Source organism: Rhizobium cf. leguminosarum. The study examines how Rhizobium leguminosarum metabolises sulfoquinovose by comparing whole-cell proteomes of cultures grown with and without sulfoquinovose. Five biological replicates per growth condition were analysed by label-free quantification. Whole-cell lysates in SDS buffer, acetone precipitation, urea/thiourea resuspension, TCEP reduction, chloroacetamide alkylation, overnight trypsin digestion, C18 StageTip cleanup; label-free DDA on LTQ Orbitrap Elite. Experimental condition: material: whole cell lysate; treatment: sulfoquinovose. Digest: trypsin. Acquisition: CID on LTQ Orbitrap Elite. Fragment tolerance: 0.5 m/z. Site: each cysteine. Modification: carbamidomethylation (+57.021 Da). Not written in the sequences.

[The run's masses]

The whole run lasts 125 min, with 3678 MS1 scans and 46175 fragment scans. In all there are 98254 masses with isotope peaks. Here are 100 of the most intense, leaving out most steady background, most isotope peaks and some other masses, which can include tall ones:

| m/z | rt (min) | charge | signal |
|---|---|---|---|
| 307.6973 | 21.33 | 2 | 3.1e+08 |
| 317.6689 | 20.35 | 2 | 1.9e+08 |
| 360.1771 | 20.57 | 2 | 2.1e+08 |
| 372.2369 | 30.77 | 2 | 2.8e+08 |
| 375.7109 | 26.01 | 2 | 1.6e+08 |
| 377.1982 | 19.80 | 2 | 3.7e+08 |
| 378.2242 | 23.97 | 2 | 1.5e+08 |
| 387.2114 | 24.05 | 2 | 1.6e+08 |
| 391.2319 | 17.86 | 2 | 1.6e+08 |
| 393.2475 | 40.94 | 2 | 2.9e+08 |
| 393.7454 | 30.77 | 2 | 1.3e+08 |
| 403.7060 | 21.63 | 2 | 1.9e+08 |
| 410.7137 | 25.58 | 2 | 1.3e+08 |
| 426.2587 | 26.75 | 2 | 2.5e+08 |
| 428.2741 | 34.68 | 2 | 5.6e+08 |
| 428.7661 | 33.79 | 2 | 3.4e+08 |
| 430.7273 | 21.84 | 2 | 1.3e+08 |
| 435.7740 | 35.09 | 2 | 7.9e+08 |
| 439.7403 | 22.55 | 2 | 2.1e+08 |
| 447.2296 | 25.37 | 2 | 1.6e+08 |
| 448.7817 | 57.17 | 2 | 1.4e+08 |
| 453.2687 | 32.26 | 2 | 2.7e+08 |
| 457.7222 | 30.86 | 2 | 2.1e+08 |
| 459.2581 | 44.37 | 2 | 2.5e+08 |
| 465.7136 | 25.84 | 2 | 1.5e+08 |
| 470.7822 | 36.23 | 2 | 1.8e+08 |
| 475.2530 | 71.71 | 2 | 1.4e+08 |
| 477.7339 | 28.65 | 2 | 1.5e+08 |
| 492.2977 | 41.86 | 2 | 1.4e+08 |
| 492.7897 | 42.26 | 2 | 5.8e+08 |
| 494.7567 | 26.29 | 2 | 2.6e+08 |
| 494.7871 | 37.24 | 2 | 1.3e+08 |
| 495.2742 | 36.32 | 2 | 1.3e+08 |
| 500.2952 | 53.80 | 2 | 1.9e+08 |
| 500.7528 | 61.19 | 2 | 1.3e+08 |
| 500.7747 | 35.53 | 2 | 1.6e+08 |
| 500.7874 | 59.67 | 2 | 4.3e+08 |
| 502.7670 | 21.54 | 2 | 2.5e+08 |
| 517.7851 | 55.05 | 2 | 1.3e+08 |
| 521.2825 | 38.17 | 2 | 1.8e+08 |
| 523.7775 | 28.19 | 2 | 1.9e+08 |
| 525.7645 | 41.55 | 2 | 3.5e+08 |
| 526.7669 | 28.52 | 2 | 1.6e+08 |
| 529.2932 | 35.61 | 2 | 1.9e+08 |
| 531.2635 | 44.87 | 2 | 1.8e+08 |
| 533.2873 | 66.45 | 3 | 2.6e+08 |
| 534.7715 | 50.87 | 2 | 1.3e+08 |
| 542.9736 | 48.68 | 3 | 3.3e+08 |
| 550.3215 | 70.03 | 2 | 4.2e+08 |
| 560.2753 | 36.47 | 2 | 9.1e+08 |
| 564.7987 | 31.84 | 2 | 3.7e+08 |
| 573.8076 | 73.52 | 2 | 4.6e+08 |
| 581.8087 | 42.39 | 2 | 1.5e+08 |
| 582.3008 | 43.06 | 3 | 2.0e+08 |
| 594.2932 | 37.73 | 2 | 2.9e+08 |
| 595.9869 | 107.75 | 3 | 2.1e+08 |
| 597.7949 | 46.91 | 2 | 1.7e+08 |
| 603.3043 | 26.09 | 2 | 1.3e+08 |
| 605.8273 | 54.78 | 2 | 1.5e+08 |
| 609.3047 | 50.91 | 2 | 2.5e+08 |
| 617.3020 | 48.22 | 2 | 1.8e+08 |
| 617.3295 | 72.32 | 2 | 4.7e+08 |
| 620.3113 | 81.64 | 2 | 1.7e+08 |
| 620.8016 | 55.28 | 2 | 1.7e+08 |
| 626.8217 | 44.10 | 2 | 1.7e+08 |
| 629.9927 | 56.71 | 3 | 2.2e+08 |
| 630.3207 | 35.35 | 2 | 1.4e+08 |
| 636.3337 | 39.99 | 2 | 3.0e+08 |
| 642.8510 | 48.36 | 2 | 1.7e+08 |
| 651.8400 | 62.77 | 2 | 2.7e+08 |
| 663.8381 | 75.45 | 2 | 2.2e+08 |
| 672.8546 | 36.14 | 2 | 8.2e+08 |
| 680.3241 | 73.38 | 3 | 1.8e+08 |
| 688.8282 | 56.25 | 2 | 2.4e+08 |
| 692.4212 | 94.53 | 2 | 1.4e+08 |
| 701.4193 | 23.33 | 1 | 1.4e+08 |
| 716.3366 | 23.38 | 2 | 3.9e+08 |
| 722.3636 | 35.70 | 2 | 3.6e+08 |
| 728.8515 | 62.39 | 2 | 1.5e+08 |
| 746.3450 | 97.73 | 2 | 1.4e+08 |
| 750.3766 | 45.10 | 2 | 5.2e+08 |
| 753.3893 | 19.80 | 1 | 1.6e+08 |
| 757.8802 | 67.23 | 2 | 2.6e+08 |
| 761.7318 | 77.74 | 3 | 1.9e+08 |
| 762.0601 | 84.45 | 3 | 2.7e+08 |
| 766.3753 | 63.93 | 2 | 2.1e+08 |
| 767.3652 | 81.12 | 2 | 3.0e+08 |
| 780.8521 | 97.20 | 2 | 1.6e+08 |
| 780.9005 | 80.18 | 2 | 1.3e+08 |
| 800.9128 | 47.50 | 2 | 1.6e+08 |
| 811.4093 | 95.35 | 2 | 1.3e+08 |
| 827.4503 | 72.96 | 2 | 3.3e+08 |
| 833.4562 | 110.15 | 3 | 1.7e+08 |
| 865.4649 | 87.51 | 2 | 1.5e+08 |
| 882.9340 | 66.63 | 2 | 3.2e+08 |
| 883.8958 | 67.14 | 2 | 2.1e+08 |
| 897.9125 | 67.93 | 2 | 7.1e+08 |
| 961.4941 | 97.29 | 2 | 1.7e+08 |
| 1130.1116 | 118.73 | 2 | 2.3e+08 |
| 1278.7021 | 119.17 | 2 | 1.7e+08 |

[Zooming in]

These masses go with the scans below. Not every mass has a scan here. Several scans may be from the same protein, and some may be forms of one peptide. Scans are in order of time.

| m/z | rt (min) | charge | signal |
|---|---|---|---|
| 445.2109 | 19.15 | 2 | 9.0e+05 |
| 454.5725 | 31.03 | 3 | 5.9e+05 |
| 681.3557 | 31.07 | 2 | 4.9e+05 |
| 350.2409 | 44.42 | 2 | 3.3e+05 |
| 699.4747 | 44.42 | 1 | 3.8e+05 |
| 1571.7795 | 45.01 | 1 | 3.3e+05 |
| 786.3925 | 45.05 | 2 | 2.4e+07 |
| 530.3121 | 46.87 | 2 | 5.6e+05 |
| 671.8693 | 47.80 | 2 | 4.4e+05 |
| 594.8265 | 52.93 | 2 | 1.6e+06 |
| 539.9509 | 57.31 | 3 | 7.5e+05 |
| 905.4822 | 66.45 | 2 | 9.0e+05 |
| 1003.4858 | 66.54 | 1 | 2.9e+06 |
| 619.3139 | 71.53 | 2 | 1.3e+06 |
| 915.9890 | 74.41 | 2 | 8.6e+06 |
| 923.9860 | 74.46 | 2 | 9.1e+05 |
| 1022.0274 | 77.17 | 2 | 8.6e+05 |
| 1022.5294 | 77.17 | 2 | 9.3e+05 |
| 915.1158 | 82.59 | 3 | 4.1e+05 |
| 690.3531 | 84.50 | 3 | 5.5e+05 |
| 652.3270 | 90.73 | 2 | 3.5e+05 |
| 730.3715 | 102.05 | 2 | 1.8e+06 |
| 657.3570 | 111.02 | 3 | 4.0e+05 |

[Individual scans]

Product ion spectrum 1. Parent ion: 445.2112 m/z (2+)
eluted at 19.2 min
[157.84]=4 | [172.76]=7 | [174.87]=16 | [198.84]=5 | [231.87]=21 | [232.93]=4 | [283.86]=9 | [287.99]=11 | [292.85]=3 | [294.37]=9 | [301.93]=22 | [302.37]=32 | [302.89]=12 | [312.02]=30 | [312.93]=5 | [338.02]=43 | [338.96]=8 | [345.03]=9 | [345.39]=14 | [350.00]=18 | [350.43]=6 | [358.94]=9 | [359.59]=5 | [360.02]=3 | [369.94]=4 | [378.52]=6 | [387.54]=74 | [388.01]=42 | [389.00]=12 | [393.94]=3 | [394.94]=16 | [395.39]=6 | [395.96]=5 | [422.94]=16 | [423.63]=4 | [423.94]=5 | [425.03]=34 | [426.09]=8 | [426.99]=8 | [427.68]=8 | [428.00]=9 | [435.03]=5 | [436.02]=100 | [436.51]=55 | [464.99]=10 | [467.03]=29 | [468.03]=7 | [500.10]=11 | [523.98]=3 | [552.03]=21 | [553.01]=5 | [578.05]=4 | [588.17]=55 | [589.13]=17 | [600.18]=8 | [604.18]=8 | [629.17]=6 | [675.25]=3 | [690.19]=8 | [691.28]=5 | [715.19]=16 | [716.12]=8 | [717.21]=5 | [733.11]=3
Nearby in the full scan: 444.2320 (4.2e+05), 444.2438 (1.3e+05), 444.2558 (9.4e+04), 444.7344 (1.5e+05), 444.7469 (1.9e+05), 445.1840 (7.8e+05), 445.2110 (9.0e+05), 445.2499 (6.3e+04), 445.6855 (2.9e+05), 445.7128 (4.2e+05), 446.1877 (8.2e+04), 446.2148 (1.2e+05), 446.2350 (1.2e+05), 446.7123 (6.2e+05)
Fragment assignments: y1 174.87; y2 312.02; y3 425.03; y4 588.17; y5^2+ 358.94; y6^2+ 387.54; b3 301.93; b4 464.99; b5 578.05; b6 715.19; b3-18 283.86; precursor-18^2+ 436.02; y3 M+1 426.09; y4 M+1 589.13; b6 M+1 716.12
First choice: DGEYLHR
Match confidence: 0.98
Source protein: Molecular chaperone Hsp20 (A4U53_07220, A0A179BDL9, Rhizobium leguminosarum)

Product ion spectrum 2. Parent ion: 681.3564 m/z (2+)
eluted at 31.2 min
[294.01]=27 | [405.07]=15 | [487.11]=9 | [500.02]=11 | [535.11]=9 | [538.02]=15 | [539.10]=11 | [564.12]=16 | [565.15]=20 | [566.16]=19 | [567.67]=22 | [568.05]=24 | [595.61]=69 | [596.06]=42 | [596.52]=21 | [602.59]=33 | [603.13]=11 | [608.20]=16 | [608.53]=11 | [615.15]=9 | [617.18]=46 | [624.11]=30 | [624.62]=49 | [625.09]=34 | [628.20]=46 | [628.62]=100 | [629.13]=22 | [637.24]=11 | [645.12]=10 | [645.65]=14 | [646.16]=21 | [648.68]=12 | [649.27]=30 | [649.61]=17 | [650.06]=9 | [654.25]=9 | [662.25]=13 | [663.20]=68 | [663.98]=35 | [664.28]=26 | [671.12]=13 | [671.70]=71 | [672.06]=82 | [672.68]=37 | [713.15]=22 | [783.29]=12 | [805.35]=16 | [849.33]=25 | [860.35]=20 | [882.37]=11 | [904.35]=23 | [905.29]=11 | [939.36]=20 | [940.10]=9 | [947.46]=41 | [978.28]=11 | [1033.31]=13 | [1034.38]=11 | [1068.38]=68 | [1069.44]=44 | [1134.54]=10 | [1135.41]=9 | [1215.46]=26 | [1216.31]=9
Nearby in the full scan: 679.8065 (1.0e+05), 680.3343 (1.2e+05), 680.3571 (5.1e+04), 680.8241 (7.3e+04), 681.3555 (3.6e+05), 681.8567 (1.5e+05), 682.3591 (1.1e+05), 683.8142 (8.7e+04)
Fragment assignments: y2 294.01; y5 649.27; y6 805.35; y7 904.35; y8 1033.31; y9 1134.54; y9^2+ 567.67; y10^2+ 617.18; b7 713.15; b9 939.36; b10 1068.38; b11 1215.46; y3-18 405.07; y4-17 535.11; b11^2+ or y10-18^2+ 608.20; precursor-18^2+ 672.06; y7 M+1 905.29; b10 M+1 1069.44; b11 M+1 1216.31
First choice: AGVTEVRPEEFK
Match confidence: 0.99
Source protein: Putative Glutamate synthase, large subunit region 3 (GlxC) (CUJ84_pRLN2000518, A0A2K9ZFN6, Rhizobium leguminosarum)

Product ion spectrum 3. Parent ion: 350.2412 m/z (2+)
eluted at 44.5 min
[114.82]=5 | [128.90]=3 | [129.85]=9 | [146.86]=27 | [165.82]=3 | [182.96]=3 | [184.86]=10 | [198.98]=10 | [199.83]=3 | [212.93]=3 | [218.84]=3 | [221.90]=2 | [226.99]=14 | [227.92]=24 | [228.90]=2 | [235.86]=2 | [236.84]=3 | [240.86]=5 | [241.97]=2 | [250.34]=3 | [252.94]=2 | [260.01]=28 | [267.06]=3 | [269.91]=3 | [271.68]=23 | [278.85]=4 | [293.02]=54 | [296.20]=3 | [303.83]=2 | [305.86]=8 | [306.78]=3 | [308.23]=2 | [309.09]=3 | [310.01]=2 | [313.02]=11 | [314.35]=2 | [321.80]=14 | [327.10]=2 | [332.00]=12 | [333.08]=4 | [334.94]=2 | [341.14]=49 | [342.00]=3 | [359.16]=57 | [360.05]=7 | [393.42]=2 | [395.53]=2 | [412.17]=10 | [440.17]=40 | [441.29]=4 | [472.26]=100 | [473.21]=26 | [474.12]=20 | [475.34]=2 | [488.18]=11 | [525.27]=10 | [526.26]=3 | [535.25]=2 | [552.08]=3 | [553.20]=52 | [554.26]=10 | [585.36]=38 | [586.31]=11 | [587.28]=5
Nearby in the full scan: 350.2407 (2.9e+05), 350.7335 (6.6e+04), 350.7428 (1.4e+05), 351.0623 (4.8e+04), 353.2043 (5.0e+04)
Fragment assignments: y1 146.86; y2 260.01; y3 359.16; y4 472.26; y5 585.36; y5^2+ 293.02; y6^2+ 321.80; b3 227.92; b5 440.17; b6 553.20; b6-18 535.25; a5 412.17; a6 525.27; y3 M+1 360.05; b5 M+1 441.29; y4 M+1 473.21; b6 M+1 554.26; y5 M+1 586.31
First choice: GGLLVIK
Match confidence: 0.95
Source protein: Putative Glutamate synthase, large subunit region 3 (GlxC) (CUJ84_pRLN2000518, A0A2K9ZFN6, Rhizobium leguminosarum)

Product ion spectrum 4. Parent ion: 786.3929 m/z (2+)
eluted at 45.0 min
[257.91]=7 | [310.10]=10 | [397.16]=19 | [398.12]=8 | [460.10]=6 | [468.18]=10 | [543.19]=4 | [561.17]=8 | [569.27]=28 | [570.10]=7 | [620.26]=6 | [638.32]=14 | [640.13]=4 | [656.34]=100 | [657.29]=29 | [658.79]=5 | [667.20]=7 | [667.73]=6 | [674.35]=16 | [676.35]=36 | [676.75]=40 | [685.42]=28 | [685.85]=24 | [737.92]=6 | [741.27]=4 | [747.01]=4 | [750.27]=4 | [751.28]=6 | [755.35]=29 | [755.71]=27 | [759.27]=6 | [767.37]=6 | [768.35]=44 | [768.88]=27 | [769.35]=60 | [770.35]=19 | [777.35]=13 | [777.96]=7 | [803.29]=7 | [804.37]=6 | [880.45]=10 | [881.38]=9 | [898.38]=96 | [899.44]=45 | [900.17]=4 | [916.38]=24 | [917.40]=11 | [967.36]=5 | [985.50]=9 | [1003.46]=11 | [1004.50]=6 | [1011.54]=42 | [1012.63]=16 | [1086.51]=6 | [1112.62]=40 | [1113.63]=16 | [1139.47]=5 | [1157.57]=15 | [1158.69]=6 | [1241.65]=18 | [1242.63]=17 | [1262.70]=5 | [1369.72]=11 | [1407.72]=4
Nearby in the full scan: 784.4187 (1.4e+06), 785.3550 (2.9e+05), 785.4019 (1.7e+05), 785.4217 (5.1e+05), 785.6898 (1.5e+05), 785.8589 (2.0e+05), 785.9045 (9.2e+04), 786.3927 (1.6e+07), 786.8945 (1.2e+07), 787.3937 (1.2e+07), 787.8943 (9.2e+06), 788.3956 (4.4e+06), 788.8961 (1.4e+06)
Fragment assignments: y2 310.10; y3 397.16; y4 468.18; y5 569.27; y6 656.34; y7 769.35; y8 898.38; y9 1011.54; y10 1112.62; y11 1241.65; y12 1369.72; y12^2+ 685.42; b4 460.10; b5 561.17; b6 674.35; b7 803.29; b8 916.38; b9 1003.46; b12 1262.70; y6-18 638.32; y8-18 880.45; y12-18^2+ 676.35; b5-18 543.19; b9-18 985.50; b10-18 1086.51; b11-18 1157.57; b13-18 1407.72; precursor-18^2+ 777.35; y5 M+1 570.10; y7 M+1 770.35; y8 M+1 899.44; b8 M+1 917.40; b9 M+1 1004.50; y9 M+1 1012.63; y10 M+1 1113.63; b11-18 M+1 1158.69; y11 M+1 1242.63
First choice: TTQETLELSTASYK
Match confidence: 0.99
Source protein: Efflux transporter outer membrane subunit (ELH90_21145, A0A7M3DZ28, Rhizobium leguminosarum)

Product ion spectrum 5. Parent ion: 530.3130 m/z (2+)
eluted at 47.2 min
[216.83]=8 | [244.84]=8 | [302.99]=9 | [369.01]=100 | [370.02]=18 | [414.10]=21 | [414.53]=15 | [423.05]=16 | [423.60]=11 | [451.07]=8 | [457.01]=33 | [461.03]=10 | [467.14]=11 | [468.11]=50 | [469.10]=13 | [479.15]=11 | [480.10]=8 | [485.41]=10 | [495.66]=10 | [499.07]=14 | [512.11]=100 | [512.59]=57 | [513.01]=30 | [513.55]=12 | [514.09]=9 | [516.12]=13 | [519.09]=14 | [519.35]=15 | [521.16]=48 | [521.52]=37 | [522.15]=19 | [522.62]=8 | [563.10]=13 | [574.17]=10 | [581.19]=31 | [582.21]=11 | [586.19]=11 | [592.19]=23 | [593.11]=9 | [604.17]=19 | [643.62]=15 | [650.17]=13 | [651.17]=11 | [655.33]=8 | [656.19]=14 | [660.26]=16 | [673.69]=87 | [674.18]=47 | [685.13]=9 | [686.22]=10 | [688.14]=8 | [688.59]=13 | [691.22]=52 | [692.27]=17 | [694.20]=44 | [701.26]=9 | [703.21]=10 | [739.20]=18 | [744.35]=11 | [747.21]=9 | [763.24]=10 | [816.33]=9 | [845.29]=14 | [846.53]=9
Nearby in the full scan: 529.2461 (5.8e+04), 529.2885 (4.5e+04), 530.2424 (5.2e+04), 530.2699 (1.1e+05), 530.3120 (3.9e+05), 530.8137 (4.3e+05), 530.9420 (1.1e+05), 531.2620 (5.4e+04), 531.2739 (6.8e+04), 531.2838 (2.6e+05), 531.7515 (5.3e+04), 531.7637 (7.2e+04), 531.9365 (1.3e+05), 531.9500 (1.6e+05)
Fragment assignments: y3 369.01; y4 468.11; y5 581.19; y6 744.35; y7 845.29; y7^2+ 423.05; b4 479.15; b5 592.19; b6 691.22; b5-18 574.17; y4-17 or a4 451.07; precursor-18^2+ 521.16; y3 M+1 370.02; y4 M+1 469.10; y5 M+1 582.21; b5 M+1 593.11; b6 M+1 692.27
First choice: LTTYIVPPR
Match confidence: 0.99
Source protein: Galactonate dehydratase (EHI47_37615, A0A444HI18, Rhizobium leguminosarum)

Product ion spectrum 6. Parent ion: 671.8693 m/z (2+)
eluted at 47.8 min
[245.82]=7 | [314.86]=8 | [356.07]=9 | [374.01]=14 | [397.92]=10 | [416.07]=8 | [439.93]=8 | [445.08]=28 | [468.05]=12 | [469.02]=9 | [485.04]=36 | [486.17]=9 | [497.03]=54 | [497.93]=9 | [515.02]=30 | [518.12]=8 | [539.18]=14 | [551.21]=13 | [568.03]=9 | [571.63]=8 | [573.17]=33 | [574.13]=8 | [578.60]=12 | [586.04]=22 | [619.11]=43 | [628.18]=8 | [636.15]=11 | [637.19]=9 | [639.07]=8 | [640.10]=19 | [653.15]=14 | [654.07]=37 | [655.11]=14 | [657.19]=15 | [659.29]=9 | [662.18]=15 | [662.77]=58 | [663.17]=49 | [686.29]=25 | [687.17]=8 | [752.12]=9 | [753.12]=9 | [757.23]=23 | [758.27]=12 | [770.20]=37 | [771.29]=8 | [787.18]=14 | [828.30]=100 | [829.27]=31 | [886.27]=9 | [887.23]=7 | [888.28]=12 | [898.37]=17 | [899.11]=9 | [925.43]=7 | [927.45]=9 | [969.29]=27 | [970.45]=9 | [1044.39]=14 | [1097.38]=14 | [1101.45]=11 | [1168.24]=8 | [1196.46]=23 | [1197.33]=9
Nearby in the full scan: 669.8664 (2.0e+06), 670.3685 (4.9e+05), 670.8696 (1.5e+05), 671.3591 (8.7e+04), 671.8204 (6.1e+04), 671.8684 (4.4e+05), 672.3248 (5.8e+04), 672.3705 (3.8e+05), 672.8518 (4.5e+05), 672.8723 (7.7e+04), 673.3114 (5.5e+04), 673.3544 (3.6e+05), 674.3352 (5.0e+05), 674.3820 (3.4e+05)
Fragment assignments: y2 245.82; y3 374.01; y4 445.08; y5 573.17; y6 686.29; y7 757.23; y8 828.30; y9 927.45; b3 314.86; b4 416.07; b5 515.02; b6 586.04; b7 657.19; b8 770.20; b9 898.37; b10 969.29; b11 1097.38; b12 1196.46; y3-18 356.07; b4-18 397.92; b5-18 497.03; b6-18 568.03; b7-18 639.07; b7-17 640.10; b8-18 752.12; precursor-18^2+ 662.77; b5-18 M+1 497.93; y5 M+1 574.13; y6 M+1 687.17; y7 M+1 758.27; b8 M+1 771.29; y8 M+1 829.27; b10 M+1 970.45; b12 M+1 1197.33
First choice: DAQTVAALQAQVK
Match confidence: 0.99
Source protein: Efflux transporter outer membrane subunit (ELH90_21145, A0A7M3DZ28, Rhizobium leguminosarum)

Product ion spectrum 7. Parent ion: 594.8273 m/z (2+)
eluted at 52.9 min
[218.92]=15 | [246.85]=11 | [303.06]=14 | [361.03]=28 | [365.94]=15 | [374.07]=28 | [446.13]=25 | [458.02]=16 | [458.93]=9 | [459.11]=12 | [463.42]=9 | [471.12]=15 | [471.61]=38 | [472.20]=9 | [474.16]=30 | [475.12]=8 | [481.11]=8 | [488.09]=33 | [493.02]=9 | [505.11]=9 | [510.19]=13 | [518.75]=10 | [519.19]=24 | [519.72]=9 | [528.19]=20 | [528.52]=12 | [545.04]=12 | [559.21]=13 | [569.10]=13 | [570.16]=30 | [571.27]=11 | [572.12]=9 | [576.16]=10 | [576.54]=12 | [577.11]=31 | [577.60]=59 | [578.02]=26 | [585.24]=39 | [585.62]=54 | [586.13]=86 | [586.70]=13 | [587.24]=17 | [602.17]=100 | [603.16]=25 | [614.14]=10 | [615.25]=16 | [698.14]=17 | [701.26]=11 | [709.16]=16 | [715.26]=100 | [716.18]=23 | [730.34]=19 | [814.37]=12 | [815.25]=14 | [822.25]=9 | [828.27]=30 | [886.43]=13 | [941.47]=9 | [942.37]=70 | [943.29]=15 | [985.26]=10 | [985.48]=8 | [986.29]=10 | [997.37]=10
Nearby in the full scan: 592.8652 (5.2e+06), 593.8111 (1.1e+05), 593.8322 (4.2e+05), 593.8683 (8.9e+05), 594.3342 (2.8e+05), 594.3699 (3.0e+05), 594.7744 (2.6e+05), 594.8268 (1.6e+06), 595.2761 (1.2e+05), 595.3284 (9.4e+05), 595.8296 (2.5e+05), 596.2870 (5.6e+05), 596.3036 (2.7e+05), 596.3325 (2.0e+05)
Fragment assignments: y2 303.06; y3 374.07; y4 488.09; y5 602.17; y6 715.26; y7 828.27; y8 942.37; y8^2+ 471.61; b3 361.03; b4 474.16; b6 701.26; b7 815.25; b8 886.43; y4-17 471.12; b5-17 570.16; b9-17 997.37; a4 446.13; precursor-18^2+ 586.13; b4 M+1 475.12; b5-17 M+1 571.27; y5 M+1 603.16; y6 M+1 716.18; y8 M+1 943.29
First choice: VFNLLNNAQR
Match confidence: 0.99
Source protein: Molecular chaperone Hsp20 (A4U53_07220, A0A179BDL9, Rhizobium leguminosarum)

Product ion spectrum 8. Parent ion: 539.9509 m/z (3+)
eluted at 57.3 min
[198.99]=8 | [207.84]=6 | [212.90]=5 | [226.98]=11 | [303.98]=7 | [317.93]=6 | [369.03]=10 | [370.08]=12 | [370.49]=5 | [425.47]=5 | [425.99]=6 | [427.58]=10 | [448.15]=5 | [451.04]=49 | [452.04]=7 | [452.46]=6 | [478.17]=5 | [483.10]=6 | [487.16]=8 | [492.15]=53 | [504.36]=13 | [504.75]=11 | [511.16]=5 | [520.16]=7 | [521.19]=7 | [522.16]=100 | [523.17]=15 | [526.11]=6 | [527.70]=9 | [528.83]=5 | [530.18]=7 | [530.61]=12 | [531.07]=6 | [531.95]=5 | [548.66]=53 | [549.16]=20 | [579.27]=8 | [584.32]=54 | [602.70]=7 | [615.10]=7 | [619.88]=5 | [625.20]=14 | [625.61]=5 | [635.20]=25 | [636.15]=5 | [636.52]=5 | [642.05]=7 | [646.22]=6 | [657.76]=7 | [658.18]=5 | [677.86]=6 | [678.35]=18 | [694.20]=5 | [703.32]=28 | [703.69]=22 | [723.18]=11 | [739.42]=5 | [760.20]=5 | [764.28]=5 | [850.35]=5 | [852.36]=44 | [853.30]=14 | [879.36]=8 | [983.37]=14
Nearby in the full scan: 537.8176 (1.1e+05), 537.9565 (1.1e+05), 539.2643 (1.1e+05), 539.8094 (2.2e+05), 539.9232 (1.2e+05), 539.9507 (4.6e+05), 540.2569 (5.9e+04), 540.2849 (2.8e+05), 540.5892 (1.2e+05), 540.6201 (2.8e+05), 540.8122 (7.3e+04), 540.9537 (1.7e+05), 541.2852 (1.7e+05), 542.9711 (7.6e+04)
Fragment assignments: y2 303.98; y3 451.04; y4 522.16; y5 635.20; y6 764.28; y7 879.36; y8^2+ 520.16; y10^2+ 625.20; y11^2+ 703.32; b3 369.03; b5 579.27; b6 739.42; b6^2+ 370.08; b7^2+ 427.58; b8 983.37; b8^2+ 492.15; b9^2+ 548.66; b10^2+ 584.32; b11^2+ 657.76; b4-18 448.15; y3 M+1 452.04; y4 M+1 523.17; y5 M+1 636.15
First choice: VLRPICDELAFER
Match confidence: 0.99
Source protein: Sugar ABC transporter substrate-binding protein (A4U53_31695, A0A179BDB6, Rhizobium leguminosarum)

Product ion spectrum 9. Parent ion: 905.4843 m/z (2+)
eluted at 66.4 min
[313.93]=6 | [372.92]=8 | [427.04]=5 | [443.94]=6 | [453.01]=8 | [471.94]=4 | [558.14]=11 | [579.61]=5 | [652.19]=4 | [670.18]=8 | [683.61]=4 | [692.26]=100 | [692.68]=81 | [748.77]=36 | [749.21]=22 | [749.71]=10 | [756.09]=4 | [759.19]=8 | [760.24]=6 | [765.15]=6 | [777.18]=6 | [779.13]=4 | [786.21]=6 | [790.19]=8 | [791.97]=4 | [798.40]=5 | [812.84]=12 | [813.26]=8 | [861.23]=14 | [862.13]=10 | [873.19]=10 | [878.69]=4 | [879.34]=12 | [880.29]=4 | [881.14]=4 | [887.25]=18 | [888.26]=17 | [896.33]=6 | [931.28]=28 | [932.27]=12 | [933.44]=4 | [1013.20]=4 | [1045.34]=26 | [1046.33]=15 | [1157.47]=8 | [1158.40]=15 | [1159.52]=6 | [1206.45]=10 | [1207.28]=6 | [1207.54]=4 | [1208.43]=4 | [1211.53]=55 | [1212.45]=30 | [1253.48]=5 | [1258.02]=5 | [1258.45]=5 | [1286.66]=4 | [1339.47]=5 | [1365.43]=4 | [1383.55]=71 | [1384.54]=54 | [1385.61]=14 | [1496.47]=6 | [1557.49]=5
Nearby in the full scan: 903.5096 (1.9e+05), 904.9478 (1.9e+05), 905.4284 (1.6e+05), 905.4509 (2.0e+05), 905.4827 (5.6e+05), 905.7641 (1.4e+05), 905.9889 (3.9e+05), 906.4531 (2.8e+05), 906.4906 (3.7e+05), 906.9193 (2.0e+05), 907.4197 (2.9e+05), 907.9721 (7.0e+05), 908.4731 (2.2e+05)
Fragment assignments: y8 931.28; y9 1045.34; y10 1158.40; y10^2+ 579.61; y12 1383.55; y12^2+ 692.26; y13^2+ 748.77; b3 313.93; b4 427.04; b6 652.19; b7 765.15; b8 879.34; b11 1206.45; b8-18 861.23; precursor-18^2+ 896.33; b8 M+1 880.29; y8 M+1 932.27; y9 M+1 1046.33; y10 M+1 1159.52; b11 M+1 1207.28; y12 M+1 1384.54
First choice: EAILPQLNPTEQETVK
Match confidence: 0.90
Source protein: Sugar ABC transporter substrate-binding protein (A4U53_31695, A0A179BDB6, Rhizobium leguminosarum)

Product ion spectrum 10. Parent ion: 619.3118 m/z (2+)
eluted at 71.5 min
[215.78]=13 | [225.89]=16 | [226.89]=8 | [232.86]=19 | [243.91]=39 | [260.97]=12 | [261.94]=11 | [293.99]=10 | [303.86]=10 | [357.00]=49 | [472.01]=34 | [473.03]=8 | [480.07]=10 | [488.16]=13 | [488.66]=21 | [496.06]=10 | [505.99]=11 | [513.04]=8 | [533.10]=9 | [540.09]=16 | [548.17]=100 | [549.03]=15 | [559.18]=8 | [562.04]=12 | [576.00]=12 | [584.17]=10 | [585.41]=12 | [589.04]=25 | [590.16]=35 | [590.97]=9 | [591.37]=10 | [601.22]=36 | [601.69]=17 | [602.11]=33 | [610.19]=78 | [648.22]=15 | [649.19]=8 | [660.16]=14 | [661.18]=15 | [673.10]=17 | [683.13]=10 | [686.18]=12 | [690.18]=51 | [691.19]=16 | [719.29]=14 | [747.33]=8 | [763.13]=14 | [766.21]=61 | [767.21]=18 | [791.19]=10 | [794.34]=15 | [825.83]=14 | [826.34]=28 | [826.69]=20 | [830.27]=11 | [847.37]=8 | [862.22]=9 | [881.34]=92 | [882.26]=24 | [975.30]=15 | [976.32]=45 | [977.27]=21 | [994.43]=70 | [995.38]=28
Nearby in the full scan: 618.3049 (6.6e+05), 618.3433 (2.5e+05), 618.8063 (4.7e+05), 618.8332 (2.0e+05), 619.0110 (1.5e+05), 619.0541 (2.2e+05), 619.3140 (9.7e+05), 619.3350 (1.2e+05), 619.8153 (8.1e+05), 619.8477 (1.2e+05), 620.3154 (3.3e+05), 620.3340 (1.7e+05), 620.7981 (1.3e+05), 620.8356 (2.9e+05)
Fragment assignments: y4 548.17; y6 766.21; y7 881.34; y8 994.43; b2 243.91; b3 357.00; b4 472.01; b6 690.18; b2-18 225.89; b6-17 673.10; precursor-18^2+ 610.19; b4 M+1 473.03; y4 M+1 549.03; b6 M+1 691.19; y6 M+1 767.21; y8 M+1 995.38
First choice: NELDFAPLYR
Match confidence: 0.90
Source protein: Molecular chaperone Hsp20 (A4U53_07220, A0A179BDL9, Rhizobium leguminosarum)

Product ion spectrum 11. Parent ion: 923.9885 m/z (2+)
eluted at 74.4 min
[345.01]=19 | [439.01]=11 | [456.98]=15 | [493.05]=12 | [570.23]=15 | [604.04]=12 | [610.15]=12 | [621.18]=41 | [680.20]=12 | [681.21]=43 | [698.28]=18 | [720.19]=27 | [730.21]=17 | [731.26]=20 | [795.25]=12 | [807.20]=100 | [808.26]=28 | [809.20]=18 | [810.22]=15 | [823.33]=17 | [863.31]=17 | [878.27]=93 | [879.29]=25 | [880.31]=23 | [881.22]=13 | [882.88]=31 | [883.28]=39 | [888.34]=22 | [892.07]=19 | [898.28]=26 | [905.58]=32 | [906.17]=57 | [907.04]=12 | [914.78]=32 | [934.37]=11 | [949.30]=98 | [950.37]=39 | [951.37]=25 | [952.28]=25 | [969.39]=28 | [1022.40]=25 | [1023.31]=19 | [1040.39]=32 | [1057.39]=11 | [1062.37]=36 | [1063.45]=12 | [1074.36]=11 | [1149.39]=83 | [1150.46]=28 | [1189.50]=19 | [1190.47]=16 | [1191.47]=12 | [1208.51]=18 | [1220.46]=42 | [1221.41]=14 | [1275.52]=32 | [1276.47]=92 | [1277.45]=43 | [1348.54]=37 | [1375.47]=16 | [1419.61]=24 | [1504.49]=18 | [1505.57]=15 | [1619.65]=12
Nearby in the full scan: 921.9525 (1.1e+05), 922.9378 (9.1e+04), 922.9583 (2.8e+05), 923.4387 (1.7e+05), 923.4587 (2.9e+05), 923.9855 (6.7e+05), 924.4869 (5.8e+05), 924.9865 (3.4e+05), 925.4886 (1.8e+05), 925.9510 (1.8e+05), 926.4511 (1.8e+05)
Fragment assignments: y4 493.05; y5 621.18; y6 720.19; y7 807.20; y8 878.27; y9 949.30; y10 1062.37; y11 1149.39; y12 1220.46; y13 1348.54; y14 1419.61; y16 1619.65; b7 698.28; b9 898.28; b10 969.39; b11 1040.39; y5-17 604.04; b6-17 610.15; b7-18 680.20; b7-17 681.21; b10-17 952.28; b11-18 1022.40; b13-18 1208.51; precursor-18^2+ 914.78; y7 M+1 808.26; y8 M+1 879.29; y9 M+1 950.37; b11-18 M+1 1023.31; y10 M+1 1063.45; y11 M+1 1150.46; y12 M+1 1221.41
First choice: QVSLAQASLAASVQQM[+15.9949]AK
Match confidence: 0.99
Source protein: Efflux transporter outer membrane subunit (ELH90_21145, A0A7M3DZ28, Rhizobium leguminosarum)

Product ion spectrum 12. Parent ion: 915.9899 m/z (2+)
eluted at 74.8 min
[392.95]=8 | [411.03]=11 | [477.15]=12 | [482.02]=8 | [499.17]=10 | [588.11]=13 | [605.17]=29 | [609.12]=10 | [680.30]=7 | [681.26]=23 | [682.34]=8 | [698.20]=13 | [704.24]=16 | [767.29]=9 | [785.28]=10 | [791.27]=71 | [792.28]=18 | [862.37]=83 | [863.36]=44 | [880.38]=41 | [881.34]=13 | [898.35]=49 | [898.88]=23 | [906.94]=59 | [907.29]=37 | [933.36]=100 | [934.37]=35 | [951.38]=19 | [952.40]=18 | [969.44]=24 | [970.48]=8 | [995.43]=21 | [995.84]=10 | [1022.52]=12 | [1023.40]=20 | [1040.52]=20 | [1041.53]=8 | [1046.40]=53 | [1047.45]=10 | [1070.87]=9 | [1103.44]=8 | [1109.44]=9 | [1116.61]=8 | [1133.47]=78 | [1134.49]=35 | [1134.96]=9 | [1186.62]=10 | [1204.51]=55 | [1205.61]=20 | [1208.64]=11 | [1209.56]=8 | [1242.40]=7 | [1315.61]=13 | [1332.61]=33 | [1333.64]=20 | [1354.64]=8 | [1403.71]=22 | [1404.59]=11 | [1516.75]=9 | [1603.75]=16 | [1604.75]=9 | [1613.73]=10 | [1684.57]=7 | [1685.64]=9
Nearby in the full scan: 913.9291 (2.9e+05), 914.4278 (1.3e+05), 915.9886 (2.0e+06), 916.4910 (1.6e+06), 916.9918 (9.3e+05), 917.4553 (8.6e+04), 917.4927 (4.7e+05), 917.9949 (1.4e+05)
Compared with scan 11, this peptide measures about 16.00 Da lighter. Shared peaks include that scan's b7, b9, b10 and b11. Shifted by that mass: that scan's y4 to 477.15, y5 to 605.17, y6 to 704.24, y7 to 791.27, y8 to 862.37.
Fragment assignments: y4 477.15; y5 605.17; y6 704.24; y7 791.27; y8 862.37; y9 933.36; y10 1046.40; y11 1133.47; y12 1204.51; y13 1332.61; y14 1403.71; y15 1516.75; y16 1603.75; b5 499.17; b7 698.20; b8 785.28; b9 898.35; b10 969.44; b11 1040.52; b14 1354.64; b16 1613.73; b17 1684.57; y5-17 588.11; y11-17 1116.61; y13-17 1315.61; b4-17 411.03; b5-17 482.02; b6-18 609.12; b7-18 680.30; b7-17 681.26; b8-18 767.29; b9-18 880.38; b10-18 951.38; b11-18 1022.52; b11-17 1023.40; b12-18 1109.44; b13-18 1208.64; precursor-18^2+ 906.94; b7-17 M+1 682.34; y7 M+1 792.28; y8 M+1 863.36; y9 M+1 934.37; b10 M+1 970.48; b11 M+1 1041.53; y10 M+1 1047.45; y11 M+1 1134.49; y12 M+1 1205.61; y13 M+1 1333.64; y14 M+1 1404.59; y16 M+1 1604.75
First choice: QVSLAQASLAASVQQMAK
Match confidence: 0.99
Source protein: Efflux transporter outer membrane subunit (ELH90_21145, A0A7M3DZ28, Rhizobium leguminosarum)

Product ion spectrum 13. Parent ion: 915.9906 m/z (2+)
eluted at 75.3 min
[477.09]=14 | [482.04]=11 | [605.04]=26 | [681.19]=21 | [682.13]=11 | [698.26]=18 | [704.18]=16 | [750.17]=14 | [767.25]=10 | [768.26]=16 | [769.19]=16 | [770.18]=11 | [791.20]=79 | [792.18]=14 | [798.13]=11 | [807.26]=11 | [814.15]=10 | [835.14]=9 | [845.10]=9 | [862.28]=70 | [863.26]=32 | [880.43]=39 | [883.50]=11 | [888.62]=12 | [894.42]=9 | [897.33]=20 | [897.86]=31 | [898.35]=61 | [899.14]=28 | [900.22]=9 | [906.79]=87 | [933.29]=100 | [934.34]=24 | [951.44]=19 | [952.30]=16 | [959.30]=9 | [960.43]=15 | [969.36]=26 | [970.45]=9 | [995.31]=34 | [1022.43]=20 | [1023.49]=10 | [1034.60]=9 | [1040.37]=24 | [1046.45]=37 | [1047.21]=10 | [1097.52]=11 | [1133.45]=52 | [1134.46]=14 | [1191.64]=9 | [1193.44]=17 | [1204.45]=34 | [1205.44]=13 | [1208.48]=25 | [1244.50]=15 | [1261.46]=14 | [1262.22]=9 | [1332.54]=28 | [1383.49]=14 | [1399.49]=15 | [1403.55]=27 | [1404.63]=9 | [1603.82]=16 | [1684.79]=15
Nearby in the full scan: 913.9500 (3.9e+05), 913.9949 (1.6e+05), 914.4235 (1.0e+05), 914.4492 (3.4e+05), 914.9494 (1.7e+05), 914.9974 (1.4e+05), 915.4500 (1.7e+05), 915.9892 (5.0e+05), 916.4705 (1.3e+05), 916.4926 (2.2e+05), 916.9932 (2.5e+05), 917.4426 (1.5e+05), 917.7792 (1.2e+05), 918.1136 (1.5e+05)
Same precursor as scan 12. Shared peaks include that scan's y8, y9, y10, y11, y12, y13, y14 and y16.
Fragment assignments: y4 477.09; y5 605.04; y6 704.18; y7 791.20; y8 862.28; y9 933.29; y10 1046.45; y11 1133.45; y12 1204.45; y13 1332.54; y14 1403.55; y16 1603.82; b7 698.26; b9 898.35; b10 969.36; b11 1040.37; b5-17 482.04; b7-17 681.19; b8-18 767.25; b8-17 768.26; b10-18 951.44; b11-18 1022.43; b13-18 1208.48; b17 or y17-18 1684.79; precursor-18^2+ 906.79; b7-17 M+1 682.13; y7 M+1 792.18; y8 M+1 863.26; y9 M+1 934.34; b10 M+1 970.45; b11-18 M+1 1023.49; y11 M+1 1134.46; y12 M+1 1205.44; y14 M+1 1404.63
First choice: QVSLAQASLAASVQQMAK
Match confidence: 0.99
Source protein: Efflux transporter outer membrane subunit (ELH90_21145, A0A7M3DZ28, Rhizobium leguminosarum)

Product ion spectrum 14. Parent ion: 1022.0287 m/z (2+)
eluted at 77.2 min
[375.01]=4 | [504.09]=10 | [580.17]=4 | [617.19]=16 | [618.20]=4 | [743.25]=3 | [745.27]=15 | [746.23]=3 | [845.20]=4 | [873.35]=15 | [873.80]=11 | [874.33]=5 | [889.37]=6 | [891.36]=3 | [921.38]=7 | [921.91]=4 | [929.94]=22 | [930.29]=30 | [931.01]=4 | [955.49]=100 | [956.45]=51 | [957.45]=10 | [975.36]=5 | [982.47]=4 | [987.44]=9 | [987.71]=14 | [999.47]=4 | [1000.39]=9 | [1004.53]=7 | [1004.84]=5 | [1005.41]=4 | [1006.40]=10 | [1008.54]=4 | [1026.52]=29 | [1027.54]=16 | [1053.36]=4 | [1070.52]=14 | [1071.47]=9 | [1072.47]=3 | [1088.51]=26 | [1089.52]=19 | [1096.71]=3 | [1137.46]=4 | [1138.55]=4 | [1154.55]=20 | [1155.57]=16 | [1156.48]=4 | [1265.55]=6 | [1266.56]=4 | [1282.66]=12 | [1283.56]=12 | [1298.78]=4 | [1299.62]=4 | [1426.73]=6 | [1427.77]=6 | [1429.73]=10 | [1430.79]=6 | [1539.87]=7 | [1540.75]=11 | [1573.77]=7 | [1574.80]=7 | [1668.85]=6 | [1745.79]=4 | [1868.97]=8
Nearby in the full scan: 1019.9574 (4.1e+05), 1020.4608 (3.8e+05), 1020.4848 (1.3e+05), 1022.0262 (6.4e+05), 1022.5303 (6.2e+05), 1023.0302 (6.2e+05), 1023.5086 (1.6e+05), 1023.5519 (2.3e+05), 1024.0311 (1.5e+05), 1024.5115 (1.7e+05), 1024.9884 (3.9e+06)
Fragment assignments: y4 504.09; y5 617.19; y6 745.27; y8 955.49; y9 1026.52; y10 1154.55; y11 1282.66; y12 1429.73; y14 1573.77; y16 1745.79; y16^2+ 873.35; y17^2+ 930.29; b9 889.37; b11 1088.51; b13 1298.78; b14 1426.73; b15 1539.87; b16 1668.85; b18 1868.97; y9-18 1008.54; y10-17 1137.46; y11-17 1265.55; b8-18 743.25; b10-18 999.47; b10-17 1000.39; b11-18 1070.52; y5 M+1 618.20; y6 M+1 746.23; y8 M+1 956.45; y9 M+1 1027.54; b11 M+1 1089.52; y10-17 M+1 1138.55; y10 M+1 1155.57; y11-17 M+1 1266.56; b14 M+1 1427.77; y12 M+1 1430.79; y14 M+1 1574.80
First choice: IAIGDGSFQQAPLQIEAER
Match confidence: 0.99
Source protein: Molecular chaperone Hsp20 (A4U53_07220, A0A179BDL9, Rhizobium leguminosarum)

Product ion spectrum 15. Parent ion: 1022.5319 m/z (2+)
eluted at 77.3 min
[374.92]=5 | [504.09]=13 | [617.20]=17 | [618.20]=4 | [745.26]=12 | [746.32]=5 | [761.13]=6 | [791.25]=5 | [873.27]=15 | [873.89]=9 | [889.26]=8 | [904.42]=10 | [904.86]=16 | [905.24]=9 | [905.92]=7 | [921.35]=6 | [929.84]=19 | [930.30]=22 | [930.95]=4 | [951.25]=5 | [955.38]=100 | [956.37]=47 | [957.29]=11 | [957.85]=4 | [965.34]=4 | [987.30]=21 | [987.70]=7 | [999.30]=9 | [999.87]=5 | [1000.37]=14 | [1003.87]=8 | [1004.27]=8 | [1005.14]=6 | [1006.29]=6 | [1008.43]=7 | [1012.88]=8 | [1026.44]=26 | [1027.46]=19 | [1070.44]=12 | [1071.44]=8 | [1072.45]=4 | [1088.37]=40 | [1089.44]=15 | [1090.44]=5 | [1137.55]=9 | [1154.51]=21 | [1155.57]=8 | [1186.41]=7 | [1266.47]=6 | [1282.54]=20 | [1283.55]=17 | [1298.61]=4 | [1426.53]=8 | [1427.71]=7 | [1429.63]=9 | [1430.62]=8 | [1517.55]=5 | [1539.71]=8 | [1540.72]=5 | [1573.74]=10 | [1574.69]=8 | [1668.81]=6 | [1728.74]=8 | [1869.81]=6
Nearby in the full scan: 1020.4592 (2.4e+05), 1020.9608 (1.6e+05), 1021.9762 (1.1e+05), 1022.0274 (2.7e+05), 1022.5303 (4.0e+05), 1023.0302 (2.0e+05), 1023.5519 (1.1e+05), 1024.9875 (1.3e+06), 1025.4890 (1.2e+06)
Fragment assignments: y4 504.09; y5 617.20; y6 745.26; y8 955.38; y9 1026.44; y10 1154.51; y11 1282.54; y12 1429.63; y14 1573.74; y16^2+ 873.27; y17^2+ 930.30; y18^2+ 965.34; b8 761.13; b9 889.26; b11 1088.37; b13 1298.61; b14 1426.53; b15 1539.71; b16 1668.81; y9-18 1008.43; y10-17 1137.55; y16-17 1728.74; b10-18 999.30; b10-17 1000.37; b11-18 1070.44; precursor-18^2+ 1012.88; y5 M+1 618.20; y6 M+1 746.32; y8 M+1 956.37; y9 M+1 1027.46; b11 M+1 1089.44; y10 M+1 1155.57; y11 M+1 1283.55; b14 M+1 1427.71; y12 M+1 1430.62; b15 M+1 1540.72; y14 M+1 1574.69
First choice: IAIGDGSFQQAPLQIEAER selected as M+1
Match confidence: 0.99
Source protein: Molecular chaperone Hsp20 (A4U53_07220, A0A179BDL9, Rhizobium leguminosarum)

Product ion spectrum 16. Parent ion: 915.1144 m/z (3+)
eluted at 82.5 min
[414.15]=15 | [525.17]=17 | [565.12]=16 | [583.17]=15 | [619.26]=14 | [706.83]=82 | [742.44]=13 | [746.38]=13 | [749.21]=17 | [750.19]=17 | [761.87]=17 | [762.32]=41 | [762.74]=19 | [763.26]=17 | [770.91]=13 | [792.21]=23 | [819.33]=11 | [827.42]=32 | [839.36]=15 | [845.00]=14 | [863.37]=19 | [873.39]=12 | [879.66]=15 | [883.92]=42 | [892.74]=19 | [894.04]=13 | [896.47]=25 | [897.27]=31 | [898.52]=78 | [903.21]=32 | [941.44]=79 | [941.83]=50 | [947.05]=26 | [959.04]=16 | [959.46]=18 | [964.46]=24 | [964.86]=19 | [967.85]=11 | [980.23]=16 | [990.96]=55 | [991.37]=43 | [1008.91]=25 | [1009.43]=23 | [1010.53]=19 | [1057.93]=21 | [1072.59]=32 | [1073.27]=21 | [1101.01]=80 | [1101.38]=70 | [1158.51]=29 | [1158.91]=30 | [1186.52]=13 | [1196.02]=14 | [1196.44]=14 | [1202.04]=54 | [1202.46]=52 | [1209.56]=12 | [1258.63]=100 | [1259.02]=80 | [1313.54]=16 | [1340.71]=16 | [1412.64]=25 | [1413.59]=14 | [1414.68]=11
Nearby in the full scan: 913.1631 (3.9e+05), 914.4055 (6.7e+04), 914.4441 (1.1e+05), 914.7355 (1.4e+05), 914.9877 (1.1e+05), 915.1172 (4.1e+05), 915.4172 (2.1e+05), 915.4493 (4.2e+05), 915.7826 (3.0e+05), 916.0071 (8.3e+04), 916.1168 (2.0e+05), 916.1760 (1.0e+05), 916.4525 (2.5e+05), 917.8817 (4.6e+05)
Fragment assignments: y4 565.12; y7 792.21; y8 863.37; y13 1412.64; y13^2+ 706.83; y14^2+ 770.91; y15^2+ 827.42; y16^2+ 883.92; y17^2+ 941.83; y18^2+ 990.96; y19^2+ 1072.59; y20^2+ 1101.01; y21^2+ 1158.91; y22^2+ 1202.04; y23^2+ 1258.63; b5-18 525.17; b6-17 583.17; b7-17 746.38; b9-18 959.46; b11-17 1186.52; y13 M+1 1413.59
First choice: QVLSDGYVDIIQPDLSHAGGITECR
Match confidence: 0.99
Source protein: Galactonate dehydratase (EHI47_37615, A0A444HI18, Rhizobium leguminosarum)

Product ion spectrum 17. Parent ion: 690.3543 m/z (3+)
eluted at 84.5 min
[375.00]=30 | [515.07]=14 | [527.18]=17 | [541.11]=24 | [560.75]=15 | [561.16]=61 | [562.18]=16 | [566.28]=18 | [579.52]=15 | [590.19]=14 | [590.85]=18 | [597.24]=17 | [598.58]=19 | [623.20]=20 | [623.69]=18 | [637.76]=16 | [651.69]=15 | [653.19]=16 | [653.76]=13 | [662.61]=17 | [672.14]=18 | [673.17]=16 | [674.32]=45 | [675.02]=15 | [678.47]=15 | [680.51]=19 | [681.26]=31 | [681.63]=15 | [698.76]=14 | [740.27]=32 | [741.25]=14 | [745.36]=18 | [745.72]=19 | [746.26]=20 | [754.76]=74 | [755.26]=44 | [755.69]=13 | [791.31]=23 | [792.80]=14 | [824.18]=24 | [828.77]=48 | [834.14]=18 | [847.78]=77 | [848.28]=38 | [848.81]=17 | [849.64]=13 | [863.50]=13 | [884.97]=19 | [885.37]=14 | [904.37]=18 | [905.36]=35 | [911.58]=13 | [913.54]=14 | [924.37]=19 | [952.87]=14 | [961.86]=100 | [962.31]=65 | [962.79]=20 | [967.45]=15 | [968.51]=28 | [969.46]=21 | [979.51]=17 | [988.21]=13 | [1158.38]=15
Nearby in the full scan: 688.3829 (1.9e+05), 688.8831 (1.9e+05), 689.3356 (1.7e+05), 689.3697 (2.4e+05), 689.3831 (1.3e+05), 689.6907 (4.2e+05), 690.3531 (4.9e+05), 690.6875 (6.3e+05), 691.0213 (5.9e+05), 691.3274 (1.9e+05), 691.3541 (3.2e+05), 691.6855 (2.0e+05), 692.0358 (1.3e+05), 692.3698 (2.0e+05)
Fragment assignments: y3 375.00; y4 561.16; y5 674.32; y6 745.36; y10 1158.38; b11 968.51; b12^2+ 541.11; b16^2+ 754.76; b17^2+ 847.78; b18^2+ 905.36; b19^2+ 961.86; b9 or y15^2+ 824.18; y4 M+1 562.18; b11 M+1 969.46
First choice: GGAVHMSAISGIDQALWDIK
Match confidence: 0.99
Source protein: Galactonate dehydratase (EHI47_37615, A0A444HI18, Rhizobium leguminosarum)

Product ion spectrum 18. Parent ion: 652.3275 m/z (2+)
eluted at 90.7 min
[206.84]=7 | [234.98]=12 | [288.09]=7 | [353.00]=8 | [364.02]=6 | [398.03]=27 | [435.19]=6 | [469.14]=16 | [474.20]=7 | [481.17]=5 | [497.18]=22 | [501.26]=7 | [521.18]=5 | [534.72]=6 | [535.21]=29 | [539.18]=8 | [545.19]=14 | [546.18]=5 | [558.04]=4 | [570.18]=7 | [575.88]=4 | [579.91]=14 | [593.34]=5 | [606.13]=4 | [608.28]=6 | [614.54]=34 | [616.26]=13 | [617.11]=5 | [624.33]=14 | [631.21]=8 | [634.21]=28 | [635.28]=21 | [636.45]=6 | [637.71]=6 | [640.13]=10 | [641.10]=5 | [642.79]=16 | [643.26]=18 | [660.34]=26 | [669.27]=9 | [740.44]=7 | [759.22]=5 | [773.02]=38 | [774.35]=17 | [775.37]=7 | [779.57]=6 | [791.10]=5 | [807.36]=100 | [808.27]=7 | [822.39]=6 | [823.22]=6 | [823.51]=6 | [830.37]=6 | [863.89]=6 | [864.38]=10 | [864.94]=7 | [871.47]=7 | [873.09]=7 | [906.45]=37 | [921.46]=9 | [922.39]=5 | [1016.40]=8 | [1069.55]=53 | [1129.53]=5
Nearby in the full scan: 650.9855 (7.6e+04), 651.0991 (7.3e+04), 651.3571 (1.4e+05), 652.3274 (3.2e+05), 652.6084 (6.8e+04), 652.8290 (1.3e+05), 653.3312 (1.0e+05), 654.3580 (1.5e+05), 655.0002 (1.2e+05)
Fragment assignments: y2 288.09; y3 474.20; y4 545.19; y5 660.34; y6 807.36; y7 906.45; y8 1069.55; y8^2+ 535.21; b2 234.98; b3 398.03; b4 497.18; b6 759.22; b7 830.37; b8 1016.40; b9 1129.53; a4 469.14; a5 616.26; y4 M+1 546.18; y6 M+1 808.27
First choice: YAYVFDAWLR
Match confidence: 0.99
Source protein: Sugar ABC transporter substrate-binding protein (A4U53_31695, A0A179BDB6, Rhizobium leguminosarum)

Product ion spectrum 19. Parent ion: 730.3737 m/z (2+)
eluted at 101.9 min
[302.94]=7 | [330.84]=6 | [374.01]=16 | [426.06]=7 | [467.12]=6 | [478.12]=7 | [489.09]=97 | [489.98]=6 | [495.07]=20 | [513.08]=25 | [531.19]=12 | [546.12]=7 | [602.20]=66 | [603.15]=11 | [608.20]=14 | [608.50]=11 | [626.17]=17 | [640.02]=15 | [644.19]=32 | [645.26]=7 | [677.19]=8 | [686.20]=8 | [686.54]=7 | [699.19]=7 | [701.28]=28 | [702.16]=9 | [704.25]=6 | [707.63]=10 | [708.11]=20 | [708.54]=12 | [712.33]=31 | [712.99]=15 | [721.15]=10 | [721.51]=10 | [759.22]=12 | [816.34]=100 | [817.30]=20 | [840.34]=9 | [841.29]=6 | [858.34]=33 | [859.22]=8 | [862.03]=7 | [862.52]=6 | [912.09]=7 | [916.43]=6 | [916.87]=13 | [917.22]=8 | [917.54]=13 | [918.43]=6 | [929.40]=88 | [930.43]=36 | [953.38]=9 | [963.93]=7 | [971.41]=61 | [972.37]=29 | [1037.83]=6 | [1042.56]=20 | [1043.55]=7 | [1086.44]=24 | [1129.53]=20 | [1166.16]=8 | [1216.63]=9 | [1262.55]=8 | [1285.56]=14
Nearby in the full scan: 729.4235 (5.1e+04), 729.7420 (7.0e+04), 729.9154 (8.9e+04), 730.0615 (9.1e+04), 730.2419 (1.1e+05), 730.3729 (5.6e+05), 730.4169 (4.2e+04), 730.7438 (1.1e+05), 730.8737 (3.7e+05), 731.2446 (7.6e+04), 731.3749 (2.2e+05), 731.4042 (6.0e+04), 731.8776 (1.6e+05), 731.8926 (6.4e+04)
Fragment assignments: y3 374.01; y4 489.09; y5 602.20; y6 701.28; y7 816.34; y8 929.40; y9 1042.56; y10 1129.53; y11 1216.63; b6 531.19; b7 644.19; b8 759.22; b9 858.34; b10 971.41; b11 1086.44; b13 1285.56; b6-18 513.08; b7-18 626.17; b9-18 840.34; b10-18 953.38; precursor-18^2+ 721.51; y4 M+1 489.98; y5 M+1 603.15; b7 M+1 645.26; y6 M+1 702.16; y7 M+1 817.30; b9-18 M+1 841.29; b9 M+1 859.22; y8 M+1 930.43; b10 M+1 972.37; y9 M+1 1043.55
First choice: DGASSLLDVLDAQR
Match confidence: 0.99
Source protein: Efflux transporter outer membrane subunit (ELH90_21145, A0A7M3DZ28, Rhizobium leguminosarum)

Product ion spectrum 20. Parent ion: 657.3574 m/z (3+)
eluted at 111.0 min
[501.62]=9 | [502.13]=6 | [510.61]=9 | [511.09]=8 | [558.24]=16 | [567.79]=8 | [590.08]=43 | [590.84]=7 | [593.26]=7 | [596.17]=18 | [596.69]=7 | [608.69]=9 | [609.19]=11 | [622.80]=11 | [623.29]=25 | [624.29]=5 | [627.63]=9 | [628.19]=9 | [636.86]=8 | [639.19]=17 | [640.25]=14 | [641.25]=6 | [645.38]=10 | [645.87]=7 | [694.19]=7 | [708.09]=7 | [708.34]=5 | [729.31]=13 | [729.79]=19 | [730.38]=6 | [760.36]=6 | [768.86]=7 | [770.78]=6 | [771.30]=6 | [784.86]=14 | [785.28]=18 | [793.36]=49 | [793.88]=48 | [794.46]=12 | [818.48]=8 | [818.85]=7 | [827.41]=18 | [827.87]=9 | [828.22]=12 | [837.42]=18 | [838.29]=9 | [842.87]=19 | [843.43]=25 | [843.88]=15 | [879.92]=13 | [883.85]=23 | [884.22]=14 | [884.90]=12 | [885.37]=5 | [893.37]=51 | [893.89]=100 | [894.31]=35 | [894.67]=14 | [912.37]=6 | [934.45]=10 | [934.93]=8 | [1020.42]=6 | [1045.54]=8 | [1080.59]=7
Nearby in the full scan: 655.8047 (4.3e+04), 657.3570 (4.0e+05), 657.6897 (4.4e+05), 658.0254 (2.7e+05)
Fragment assignments: y5 593.26; y6 708.34; y7 837.42; y10^2+ 609.19; y13^2+ 729.31; y14^2+ 793.36; y15^2+ 843.43; y16^2+ 893.89; b10 1020.42; b10^2+ 511.09; b15^2+ 827.41; b16^2+ 884.22; y7 M+1 838.29
First choice: ALTVQAAVHELEDYLIGK
Match confidence: 0.99
Source protein: Galactonate dehydratase (EHI47_37615, A0A444HI18, Rhizobium leguminosarum)

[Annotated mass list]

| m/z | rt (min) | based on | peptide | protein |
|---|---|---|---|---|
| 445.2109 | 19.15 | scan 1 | DGEYLHR | Molecular chaperone Hsp20 (A0A179BDL9) |
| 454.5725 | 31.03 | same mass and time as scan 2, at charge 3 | AGVTEVRPEEFK | Putative Glutamate synthase, large subunit region 3 (GlxC) (A0A2K9ZFN6) |
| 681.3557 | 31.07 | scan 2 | AGVTEVRPEEFK | Putative Glutamate synthase, large subunit region 3 (GlxC) (A0A2K9ZFN6) |
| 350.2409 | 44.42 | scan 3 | GGLLVIK | Putative Glutamate synthase, large subunit region 3 (GlxC) (A0A2K9ZFN6) |
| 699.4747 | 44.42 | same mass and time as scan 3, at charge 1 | GGLLVIK | Putative Glutamate synthase, large subunit region 3 (GlxC) (A0A2K9ZFN6) |
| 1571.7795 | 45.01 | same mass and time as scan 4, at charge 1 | TTQETLELSTASYK | Efflux transporter outer membrane subunit (A0A7M3DZ28) |
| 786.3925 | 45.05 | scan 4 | TTQETLELSTASYK | Efflux transporter outer membrane subunit (A0A7M3DZ28) |
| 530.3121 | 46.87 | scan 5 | LTTYIVPPR | Galactonate dehydratase (A0A444HI18) |
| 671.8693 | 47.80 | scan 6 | DAQTVAALQAQVK | Efflux transporter outer membrane subunit (A0A7M3DZ28) |
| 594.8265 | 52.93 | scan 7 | VFNLLNNAQR | Molecular chaperone Hsp20 (A0A179BDL9) |
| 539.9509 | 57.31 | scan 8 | VLRPICDELAFER | Sugar ABC transporter substrate-binding protein (A0A179BDB6) |
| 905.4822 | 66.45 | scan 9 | EAILPQLNPTEQETVK | Sugar ABC transporter substrate-binding protein (A0A179BDB6) |
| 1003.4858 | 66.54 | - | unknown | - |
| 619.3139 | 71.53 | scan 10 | NELDFAPLYR | Molecular chaperone Hsp20 (A0A179BDL9) |
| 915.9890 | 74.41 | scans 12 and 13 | QVSLAQASLAASVQQMAK | Efflux transporter outer membrane subunit (A0A7M3DZ28) |
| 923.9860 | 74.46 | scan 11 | QVSLAQASLAASVQQM[+15.9949]AK | Efflux transporter outer membrane subunit (A0A7M3DZ28) |
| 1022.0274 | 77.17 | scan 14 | IAIGDGSFQQAPLQIEAER | Molecular chaperone Hsp20 (A0A179BDL9) |
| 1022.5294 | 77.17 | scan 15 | IAIGDGSFQQAPLQIEAER selected as M+1 | Molecular chaperone Hsp20 (A0A179BDL9) |
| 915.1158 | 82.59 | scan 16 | QVLSDGYVDIIQPDLSHAGGITECR | Galactonate dehydratase (A0A444HI18) |
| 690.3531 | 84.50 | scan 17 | GGAVHMSAISGIDQALWDIK | Galactonate dehydratase (A0A444HI18) |
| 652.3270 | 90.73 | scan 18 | YAYVFDAWLR | Sugar ABC transporter substrate-binding protein (A0A179BDB6) |
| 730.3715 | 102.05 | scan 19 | DGASSLLDVLDAQR | Efflux transporter outer membrane subunit (A0A7M3DZ28) |
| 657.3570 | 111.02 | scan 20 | ALTVQAAVHELEDYLIGK | Galactonate dehydratase (A0A444HI18) |

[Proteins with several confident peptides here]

- Scans 1, 7, 10, 14 and 15: 4 peptides of Molecular chaperone Hsp20 (A4U53_07220, A0A179BDL9, Rhizobium leguminosarum). These scans cover residues 3-12, 20-29, 83-89 and 135-153 of its 156 residues.
- Scans 2 and 3: 2 peptides of Putative Glutamate synthase, large subunit region 3 (GlxC) (CUJ84_pRLN2000518, A0A2K9ZFN6, Rhizobium leguminosarum). These scans cover residues 119-125 and 212-223 of its 242 residues.
- Scans 4, 6, 11, 12, 13 and 19: 4 peptides of Efflux transporter outer membrane subunit (ELH90_21145, A0A7M3DZ28, Rhizobium leguminosarum). These scans cover residues 388-446 of its 477 residues.
- Scans 5, 16, 17 and 20: 4 peptides of Galactonate dehydratase (EHI47_37615, A0A444HI18, Rhizobium leguminosarum). These scans cover residues 6-14, 38-55, 75-94 and 245-269 of its 382 residues.
- Scans 8, 9 and 18: 3 peptides of Sugar ABC transporter substrate-binding protein (A4U53_31695, A0A179BDB6, Rhizobium leguminosarum). These scans cover residues 197-206, 354-369 and 396-408 of its 428 residues.